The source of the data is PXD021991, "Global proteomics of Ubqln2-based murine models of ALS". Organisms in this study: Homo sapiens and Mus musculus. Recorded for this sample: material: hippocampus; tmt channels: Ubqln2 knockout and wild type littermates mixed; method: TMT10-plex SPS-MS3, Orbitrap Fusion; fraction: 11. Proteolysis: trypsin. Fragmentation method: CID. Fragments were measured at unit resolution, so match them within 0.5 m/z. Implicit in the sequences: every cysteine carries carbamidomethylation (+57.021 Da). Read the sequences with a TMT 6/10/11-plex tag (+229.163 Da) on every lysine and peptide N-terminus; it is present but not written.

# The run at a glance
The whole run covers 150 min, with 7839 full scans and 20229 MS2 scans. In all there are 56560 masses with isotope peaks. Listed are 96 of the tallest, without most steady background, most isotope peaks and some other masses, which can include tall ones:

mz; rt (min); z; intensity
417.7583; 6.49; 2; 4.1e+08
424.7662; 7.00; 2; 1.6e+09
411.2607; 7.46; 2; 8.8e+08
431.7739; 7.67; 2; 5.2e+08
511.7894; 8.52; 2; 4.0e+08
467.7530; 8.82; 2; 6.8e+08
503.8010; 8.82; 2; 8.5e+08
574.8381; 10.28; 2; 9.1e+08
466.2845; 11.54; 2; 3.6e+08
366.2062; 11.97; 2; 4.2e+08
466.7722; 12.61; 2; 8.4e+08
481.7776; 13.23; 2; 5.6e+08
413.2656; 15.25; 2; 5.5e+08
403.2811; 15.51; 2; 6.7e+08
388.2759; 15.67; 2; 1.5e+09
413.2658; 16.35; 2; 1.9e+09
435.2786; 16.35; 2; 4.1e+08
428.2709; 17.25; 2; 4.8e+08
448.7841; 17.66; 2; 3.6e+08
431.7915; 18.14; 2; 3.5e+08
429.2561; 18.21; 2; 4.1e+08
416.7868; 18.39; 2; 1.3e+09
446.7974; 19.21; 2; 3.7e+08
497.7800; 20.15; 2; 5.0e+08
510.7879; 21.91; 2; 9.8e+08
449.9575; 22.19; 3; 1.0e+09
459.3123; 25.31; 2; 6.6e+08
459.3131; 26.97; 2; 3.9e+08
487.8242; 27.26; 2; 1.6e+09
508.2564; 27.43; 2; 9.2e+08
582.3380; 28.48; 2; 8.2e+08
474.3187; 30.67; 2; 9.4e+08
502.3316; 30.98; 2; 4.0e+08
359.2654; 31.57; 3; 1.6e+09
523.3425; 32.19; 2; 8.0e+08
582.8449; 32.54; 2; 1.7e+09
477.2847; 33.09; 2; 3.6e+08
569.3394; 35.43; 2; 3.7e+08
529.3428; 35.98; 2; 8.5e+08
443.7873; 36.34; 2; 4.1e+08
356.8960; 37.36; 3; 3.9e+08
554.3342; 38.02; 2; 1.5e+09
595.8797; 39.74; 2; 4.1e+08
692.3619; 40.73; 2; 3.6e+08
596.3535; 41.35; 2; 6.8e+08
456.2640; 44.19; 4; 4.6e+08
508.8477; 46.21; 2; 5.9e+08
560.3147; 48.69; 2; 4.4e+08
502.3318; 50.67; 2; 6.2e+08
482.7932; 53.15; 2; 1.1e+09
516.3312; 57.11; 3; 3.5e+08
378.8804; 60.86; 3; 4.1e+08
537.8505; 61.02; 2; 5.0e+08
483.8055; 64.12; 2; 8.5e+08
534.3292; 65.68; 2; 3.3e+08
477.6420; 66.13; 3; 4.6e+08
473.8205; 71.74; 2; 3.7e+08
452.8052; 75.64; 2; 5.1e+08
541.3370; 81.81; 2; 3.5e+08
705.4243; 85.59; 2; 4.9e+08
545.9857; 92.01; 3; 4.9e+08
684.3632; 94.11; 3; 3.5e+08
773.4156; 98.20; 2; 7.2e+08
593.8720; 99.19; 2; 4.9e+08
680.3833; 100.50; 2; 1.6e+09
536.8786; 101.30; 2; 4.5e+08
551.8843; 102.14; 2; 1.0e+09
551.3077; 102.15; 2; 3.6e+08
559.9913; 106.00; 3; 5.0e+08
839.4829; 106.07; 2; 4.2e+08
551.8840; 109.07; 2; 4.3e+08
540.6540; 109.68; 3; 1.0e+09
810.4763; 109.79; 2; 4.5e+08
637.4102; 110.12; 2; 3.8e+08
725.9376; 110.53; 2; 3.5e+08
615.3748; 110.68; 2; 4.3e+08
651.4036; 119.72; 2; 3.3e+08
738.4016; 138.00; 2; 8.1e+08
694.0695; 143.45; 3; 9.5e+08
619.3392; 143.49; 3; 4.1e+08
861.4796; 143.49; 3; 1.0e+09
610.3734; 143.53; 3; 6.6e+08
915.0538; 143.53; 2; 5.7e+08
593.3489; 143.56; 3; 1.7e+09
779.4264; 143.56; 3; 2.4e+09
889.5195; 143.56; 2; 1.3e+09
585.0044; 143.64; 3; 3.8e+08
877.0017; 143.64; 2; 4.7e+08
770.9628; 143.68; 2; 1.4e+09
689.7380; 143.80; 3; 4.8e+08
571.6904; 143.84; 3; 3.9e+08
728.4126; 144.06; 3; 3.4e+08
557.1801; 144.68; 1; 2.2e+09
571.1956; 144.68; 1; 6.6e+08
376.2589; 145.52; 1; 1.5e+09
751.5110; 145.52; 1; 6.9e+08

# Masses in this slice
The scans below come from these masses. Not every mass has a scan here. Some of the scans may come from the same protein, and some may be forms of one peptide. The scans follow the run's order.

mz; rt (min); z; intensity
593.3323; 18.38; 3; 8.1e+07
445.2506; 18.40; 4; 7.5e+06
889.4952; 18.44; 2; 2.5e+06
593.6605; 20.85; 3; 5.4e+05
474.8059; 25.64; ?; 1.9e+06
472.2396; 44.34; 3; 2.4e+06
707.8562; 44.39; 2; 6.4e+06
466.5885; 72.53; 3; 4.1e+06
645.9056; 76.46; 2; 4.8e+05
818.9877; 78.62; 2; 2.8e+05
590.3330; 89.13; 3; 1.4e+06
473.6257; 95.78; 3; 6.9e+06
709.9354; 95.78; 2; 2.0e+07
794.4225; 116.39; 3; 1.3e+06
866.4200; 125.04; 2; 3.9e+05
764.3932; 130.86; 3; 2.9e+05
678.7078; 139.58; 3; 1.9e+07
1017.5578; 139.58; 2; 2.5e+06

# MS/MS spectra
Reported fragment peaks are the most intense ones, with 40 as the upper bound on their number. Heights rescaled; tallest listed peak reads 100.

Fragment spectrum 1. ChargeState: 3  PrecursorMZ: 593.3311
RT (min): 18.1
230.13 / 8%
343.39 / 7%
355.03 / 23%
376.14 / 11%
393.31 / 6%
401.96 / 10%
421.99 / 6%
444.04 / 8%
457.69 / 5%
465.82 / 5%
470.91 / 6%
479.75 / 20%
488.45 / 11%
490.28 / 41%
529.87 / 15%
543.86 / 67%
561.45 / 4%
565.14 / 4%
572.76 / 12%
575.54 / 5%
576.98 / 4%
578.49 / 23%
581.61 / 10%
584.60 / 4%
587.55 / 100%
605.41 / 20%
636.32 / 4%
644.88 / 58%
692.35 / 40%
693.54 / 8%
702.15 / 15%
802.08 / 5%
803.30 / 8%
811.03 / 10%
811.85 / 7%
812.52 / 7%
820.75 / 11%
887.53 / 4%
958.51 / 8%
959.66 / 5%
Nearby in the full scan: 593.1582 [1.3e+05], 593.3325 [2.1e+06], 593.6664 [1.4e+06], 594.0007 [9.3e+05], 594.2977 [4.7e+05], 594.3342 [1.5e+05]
Match: RAVETTAQSDNK (prob. 99%)
From: V-type proton ATPase catalytic subunit A (Atp6v1a, P50516)
Annotation: 343.39 [b4^2+], 376.14 [y1], 444.04 [b6^2+], 470.91 [b7-H2O^2+], 479.75 [b7^2+], 490.28 [y2], 543.86 [b8^2+], 578.49 [b9-H2O^2+], 605.41 [y3], 644.88 [b10^2+], 692.35 [y4], 693.54 [y4 isotope], 702.15 [b11^2+], 803.30 [y5-NH3], 887.53 [b6], 958.51 [b7], 959.66 [b7 isotope]

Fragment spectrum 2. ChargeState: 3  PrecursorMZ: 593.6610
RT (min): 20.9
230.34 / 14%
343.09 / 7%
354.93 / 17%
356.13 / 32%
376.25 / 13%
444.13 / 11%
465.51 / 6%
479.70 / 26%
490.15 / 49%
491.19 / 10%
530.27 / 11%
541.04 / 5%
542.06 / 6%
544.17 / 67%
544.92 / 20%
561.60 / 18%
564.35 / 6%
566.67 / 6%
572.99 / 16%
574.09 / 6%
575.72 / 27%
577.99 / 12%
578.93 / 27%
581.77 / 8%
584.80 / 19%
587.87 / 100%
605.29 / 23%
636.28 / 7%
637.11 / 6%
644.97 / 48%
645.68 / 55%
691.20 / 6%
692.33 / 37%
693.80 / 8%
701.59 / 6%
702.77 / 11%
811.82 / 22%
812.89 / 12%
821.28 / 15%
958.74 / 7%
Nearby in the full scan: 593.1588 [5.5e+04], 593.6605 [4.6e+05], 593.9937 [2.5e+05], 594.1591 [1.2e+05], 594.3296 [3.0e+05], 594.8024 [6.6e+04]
Against scan 1, the neutral mass is about 0.99 Da heavier. Recurring here: scan 1's b4^2+, b6^2+, b7^2+, b8^2+, y1, y2, y3 and y4.
Match: RAVETTAQ[+0.9840]SDNK (prob. 99%)
From: V-type proton ATPase catalytic subunit A (Atp6v1a, P50516)
Annotation: 343.09 [b4^2+], 376.25 [y1], 444.13 [b6^2+], 479.70 [b7^2+], 490.15 [y2], 491.19 [y2 isotope], 544.17 [b8^2+], 578.93 [b9-H2O^2+], 605.29 [y3], 636.28 [b10-H2O^2+], 645.68 [b10^2+], 692.33 [y4], 693.80 [b11-NH3^2+ or b11-H2O^2+], 702.77 [b11^2+], 821.28 [y5]

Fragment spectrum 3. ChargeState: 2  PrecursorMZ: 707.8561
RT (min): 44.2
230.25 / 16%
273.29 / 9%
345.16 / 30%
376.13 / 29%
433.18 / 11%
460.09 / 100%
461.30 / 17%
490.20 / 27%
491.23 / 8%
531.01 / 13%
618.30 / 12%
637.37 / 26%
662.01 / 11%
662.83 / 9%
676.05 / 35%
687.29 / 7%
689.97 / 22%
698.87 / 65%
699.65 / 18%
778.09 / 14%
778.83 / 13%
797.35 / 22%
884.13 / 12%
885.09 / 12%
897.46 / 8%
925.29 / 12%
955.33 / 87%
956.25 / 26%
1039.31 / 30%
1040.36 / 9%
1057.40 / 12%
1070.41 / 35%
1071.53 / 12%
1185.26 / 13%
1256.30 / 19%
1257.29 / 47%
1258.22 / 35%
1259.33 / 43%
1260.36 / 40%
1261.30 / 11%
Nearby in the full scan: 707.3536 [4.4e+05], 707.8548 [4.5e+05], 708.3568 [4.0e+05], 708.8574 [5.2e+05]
Match: DDASCFGGK (prob. 99%)
From: Splicing regulator ARVCF (Arvcf, P98203)
Annotation: 345.16 [b1], 376.13 [y1], 433.18 [y2], 460.09 [b2], 490.20 [y3], 491.23 [y3 isotope], 531.01 [b3], 618.30 [b4], 637.37 [y4], 698.87 [precursor-H2O^2+], 778.09 [b5], 797.35 [y5], 925.29 [b6], 955.33 [y7], 956.25 [y7 isotope], 1039.31 [b8], 1040.36 [b8 isotope], 1070.41 [y8], 1071.53 [y8 isotope]

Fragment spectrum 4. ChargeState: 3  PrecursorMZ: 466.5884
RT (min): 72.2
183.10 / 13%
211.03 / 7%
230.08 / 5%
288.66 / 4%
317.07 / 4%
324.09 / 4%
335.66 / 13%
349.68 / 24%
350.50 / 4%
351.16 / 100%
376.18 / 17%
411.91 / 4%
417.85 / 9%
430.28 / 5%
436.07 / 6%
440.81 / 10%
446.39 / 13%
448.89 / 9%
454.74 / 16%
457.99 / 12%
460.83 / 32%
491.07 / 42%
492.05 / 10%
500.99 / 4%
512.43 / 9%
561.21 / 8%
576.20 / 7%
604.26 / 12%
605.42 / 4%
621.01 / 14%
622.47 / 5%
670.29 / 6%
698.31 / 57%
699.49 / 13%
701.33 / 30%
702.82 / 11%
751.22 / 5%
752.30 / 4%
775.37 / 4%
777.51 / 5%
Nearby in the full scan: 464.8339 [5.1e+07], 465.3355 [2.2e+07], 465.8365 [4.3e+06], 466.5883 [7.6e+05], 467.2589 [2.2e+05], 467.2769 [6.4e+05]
Match: unassigned

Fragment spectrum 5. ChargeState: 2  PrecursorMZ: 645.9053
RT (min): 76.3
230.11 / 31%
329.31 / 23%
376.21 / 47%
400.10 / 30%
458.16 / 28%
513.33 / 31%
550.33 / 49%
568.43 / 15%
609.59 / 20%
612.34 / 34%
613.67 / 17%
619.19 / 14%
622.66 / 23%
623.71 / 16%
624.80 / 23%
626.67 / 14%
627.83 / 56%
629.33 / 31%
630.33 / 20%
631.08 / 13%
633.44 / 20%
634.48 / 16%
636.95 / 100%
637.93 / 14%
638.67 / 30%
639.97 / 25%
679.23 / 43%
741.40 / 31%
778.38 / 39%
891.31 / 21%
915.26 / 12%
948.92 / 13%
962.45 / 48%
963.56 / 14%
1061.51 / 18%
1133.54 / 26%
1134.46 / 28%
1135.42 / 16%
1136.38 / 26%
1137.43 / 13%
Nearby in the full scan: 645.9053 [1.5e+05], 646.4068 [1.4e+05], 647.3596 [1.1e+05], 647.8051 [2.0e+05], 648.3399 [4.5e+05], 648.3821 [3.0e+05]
Match: VALVESSK (prob. 99%)
From: Contactin-6 (Cntn6, Q9JMB8)
Annotation: 329.31 [b1], 376.21 [y1], 400.10 [b2], 513.33 [b3], 550.33 [y3], 612.34 [b4], 636.95 [precursor-H2O^2+], 679.23 [y4], 741.40 [b5], 778.38 [y5], 891.31 [y6], 915.26 [b7], 962.45 [y7], 963.56 [y7 isotope]

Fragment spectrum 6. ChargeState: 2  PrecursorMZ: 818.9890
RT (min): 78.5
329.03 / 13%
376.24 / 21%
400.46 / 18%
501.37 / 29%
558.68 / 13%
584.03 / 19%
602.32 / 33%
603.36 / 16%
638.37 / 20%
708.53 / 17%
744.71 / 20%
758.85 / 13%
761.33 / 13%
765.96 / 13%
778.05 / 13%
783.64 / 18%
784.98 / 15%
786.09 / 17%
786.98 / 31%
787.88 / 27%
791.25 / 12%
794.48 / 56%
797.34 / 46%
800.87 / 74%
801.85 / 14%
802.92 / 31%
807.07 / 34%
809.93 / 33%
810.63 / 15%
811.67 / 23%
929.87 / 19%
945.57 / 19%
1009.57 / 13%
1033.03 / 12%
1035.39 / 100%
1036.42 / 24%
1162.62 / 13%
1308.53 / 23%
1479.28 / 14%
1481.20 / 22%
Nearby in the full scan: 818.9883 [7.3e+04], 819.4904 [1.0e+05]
Match: VATTPGAATYVK (prob. 99%)
From: BRCA2-interacting transcriptional repressor EMSY (Emsy, Q8BMB0)
Annotation: 329.03 [b1], 376.24 [y1], 400.46 [b2], 501.37 [b3], 602.32 [b4], 603.36 [b4 isotope], 638.37 [y3], 809.93 [precursor-H2O^2+], 1035.39 [y8], 1036.42 [y8 isotope], 1162.62 [b10], 1308.53 [y11]

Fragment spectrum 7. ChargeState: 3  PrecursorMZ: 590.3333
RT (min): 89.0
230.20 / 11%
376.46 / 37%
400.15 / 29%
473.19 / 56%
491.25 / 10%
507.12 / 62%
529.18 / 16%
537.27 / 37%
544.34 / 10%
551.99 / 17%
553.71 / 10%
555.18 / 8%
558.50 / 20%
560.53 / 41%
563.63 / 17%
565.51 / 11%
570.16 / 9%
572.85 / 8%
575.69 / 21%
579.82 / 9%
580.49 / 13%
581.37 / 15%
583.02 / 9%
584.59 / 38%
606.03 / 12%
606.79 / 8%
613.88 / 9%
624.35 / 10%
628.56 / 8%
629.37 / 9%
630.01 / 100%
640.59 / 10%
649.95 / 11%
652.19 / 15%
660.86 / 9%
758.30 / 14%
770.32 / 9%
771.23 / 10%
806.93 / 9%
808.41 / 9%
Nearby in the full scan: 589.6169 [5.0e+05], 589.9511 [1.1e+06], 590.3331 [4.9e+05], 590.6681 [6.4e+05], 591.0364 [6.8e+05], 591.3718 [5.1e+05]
Match: unassigned

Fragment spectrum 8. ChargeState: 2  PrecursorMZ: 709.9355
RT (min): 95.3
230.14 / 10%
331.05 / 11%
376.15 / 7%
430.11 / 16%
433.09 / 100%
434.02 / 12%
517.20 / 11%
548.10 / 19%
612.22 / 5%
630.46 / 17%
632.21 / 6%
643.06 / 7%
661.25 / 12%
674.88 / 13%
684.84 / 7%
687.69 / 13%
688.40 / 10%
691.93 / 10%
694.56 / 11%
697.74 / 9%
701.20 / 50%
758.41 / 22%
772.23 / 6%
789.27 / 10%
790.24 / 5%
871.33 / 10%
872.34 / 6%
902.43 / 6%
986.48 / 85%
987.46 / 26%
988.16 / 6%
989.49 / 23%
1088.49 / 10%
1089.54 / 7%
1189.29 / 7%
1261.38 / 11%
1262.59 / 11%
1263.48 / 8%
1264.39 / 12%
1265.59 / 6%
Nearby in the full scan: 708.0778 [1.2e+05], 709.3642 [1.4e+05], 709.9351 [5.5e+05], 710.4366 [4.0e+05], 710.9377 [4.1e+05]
Match: TVSLQIDGK (prob. 99%)
From: GTP-binding protein Di-Ras2 (Diras2, Q5PR73)
Annotation: 331.05 [b1], 376.15 [y1], 430.11 [b2], 433.09 [y2], 434.02 [y2 isotope], 517.20 [b3], 548.10 [y3], 612.22 [b4-H2O], 630.46 [b4], 643.06 [y4-H2O], 661.25 [y4], 701.20 [precursor-H2O^2+], 758.41 [b5], 772.23 [y5-NH3], 789.27 [y5], 790.24 [y5 isotope], 871.33 [b6], 872.34 [b6 isotope], 902.43 [y6], 986.48 [b7], 987.46 [b7 isotope], 989.49 [y7], 1088.49 [y8], 1089.54 [y8 isotope]

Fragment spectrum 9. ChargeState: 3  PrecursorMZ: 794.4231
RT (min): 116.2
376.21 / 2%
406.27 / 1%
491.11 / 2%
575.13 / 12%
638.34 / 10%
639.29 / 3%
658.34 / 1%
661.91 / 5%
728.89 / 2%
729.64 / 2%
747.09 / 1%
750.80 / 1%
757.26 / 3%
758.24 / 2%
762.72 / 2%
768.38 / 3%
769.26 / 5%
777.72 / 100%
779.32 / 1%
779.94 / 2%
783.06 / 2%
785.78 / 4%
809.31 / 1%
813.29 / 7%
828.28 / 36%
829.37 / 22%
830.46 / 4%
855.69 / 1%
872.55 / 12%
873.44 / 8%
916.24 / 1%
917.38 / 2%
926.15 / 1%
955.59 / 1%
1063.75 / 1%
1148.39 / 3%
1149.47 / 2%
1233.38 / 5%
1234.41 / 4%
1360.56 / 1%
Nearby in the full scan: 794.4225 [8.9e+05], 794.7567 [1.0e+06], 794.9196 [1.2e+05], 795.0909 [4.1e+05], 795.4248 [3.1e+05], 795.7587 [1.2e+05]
Match: QGQDVAPPPNPGDQIFN[+0.9840]K (prob. 85%)
From: Microtubule-associated protein RP/EB family member 3 (Mapre3, Q6PER3)
Annotation: 491.11 [y2], 575.13 [y8^2+], 638.34 [y3], 639.29 [y3 isotope], 757.26 [b5], 758.24 [b5 isotope], 768.38 [y12-H2O^2+], 777.72 [y12^2+], 813.29 [y13^2+], 828.28 [b6], 829.37 [b6 isotope], 872.55 [b15^2+], 1148.39 [y8], 1149.47 [y8 isotope], 1233.38 [b10], 1234.41 [b10 isotope]

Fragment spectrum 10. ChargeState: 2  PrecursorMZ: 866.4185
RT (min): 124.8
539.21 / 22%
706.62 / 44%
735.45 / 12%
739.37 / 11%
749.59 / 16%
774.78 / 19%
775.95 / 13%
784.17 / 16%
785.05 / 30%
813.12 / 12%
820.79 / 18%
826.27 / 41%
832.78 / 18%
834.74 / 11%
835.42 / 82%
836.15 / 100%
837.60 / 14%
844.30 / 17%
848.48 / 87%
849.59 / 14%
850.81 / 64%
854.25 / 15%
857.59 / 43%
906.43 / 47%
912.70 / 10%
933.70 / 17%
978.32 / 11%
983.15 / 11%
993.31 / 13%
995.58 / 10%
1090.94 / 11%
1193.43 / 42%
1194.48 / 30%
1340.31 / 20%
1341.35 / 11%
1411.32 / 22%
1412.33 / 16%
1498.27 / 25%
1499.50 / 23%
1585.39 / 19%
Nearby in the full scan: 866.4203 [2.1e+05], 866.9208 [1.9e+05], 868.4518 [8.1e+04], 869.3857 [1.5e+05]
Match: IDFDSVSSIM[+15.9949]ASSQ (prob. 99%)
From: Eukaryotic translation initiation factor 3 subunit K (Eif3k, Q9DBZ5)
Annotation: 539.21 [y5], 826.27 [y8], 857.59 [precursor-H2O^2+], 906.43 [b6], 993.31 [b7], 1193.43 [b9], 1194.48 [b9 isotope], 1340.31 [b10], 1341.35 [b10 isotope], 1411.32 [b11], 1412.33 [b11 isotope], 1498.27 [b12], 1585.39 [b13]

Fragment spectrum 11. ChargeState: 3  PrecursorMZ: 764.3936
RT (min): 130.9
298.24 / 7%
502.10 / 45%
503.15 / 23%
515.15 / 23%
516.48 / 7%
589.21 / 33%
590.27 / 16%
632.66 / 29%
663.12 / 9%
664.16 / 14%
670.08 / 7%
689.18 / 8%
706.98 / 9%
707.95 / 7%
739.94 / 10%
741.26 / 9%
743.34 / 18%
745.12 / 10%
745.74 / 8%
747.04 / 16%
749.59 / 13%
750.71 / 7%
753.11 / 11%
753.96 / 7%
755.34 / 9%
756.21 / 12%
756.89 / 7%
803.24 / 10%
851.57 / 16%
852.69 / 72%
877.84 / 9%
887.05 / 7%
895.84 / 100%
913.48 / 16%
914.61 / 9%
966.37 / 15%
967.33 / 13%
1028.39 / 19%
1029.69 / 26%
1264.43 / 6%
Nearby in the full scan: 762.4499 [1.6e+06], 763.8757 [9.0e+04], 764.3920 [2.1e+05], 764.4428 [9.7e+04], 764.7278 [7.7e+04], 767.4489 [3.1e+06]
Match: ATLPSTLDPAEYDVSPETR (prob. 90%)
From: NADH dehydrogenase [ubiquinone] 1 beta subcomplex subunit 4 (Ndufb4, Q9CQC7)
Annotation: 502.10 [y4], 515.15 [b3], 589.21 [y5], 590.27 [y5 isotope], 632.66 [y11^2+], 663.12 [b11^2+], 670.08 [y6-H2O], 745.12 [b12^2+], 803.24 [y7], 895.84 [b15^2+], 913.48 [b7], 914.61 [b7 isotope], 966.37 [y8], 1028.39 [b8]

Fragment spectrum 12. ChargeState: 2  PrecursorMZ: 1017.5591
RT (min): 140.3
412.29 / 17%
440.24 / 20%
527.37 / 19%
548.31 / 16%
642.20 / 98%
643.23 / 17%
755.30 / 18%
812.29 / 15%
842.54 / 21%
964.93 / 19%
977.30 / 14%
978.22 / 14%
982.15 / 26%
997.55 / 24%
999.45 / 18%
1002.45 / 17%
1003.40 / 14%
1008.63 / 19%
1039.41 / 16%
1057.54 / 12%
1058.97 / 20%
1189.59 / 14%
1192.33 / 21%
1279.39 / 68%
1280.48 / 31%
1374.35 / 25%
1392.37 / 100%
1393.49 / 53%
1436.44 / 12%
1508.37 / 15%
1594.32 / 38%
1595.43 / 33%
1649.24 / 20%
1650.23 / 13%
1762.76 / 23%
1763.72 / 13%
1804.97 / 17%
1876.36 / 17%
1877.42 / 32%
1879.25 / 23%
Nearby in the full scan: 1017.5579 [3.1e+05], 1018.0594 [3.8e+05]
Match: PLSDISSQTQSIYIPR (prob. 99%)
From: V-type proton ATPase catalytic subunit A (Atp6v1a, P50516)
Annotation: 412.29 [a2], 440.24 [b2], 527.37 [b3], 548.31 [y4], 642.20 [b4], 755.30 [b5], 842.54 [b6], 977.30 [y8], 1008.63 [precursor-H2O^2+], 1039.41 [b8-H2O], 1057.54 [b8], 1192.33 [y10], 1279.39 [y11], 1280.48 [y11 isotope], 1392.37 [y12], 1393.49 [y12 isotope], 1594.32 [y14], 1595.43 [y14 isotope], 1762.76 [b14], 1763.72 [b14 isotope]

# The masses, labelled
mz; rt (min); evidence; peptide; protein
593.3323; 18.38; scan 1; RAVETTAQSDNK; Atp6v1a
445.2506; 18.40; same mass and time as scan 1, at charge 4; RAVETTAQSDNK; Atp6v1a
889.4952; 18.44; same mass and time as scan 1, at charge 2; RAVETTAQSDNK; Atp6v1a
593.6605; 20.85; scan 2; RAVETTAQ[+0.9840]SDNK; Atp6v1a
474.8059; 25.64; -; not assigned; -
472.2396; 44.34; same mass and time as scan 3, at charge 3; DDASCFGGK; Arvcf
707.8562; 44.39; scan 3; DDASCFGGK; Arvcf
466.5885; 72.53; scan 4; not assigned; -
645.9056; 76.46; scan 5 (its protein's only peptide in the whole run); VALVESSK; Cntn6 (rests on one peptide)
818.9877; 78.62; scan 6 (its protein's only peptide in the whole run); VATTPGAATYVK; Emsy (rests on one peptide)
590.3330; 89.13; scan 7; not assigned; -
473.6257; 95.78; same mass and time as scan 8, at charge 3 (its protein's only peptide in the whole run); TVSLQIDGK; Diras2 (rests on one peptide)
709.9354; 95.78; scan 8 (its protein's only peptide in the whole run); TVSLQIDGK; Diras2 (rests on one peptide)
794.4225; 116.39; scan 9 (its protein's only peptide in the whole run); QGQDVAPPPNPGDQIFN[+0.9840]K; Mapre3 (rests on one peptide)
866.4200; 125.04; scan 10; IDFDSVSSIM[+15.9949]ASSQ; Eif3k
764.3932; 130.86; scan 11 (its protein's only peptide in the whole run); ATLPSTLDPAEYDVSPETR; Ndufb4 (rests on one peptide)
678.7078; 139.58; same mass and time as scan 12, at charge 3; PLSDISSQTQSIYIPR; Atp6v1a
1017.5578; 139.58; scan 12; PLSDISSQTQSIYIPR; Atp6v1a

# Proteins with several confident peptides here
- Scans 1, 2 and 12: 2 peptides of V-type proton ATPase catalytic subunit A (Atp6v1a, P50516). These scans cover residues 105-120 and 553-564 of its 617 residues.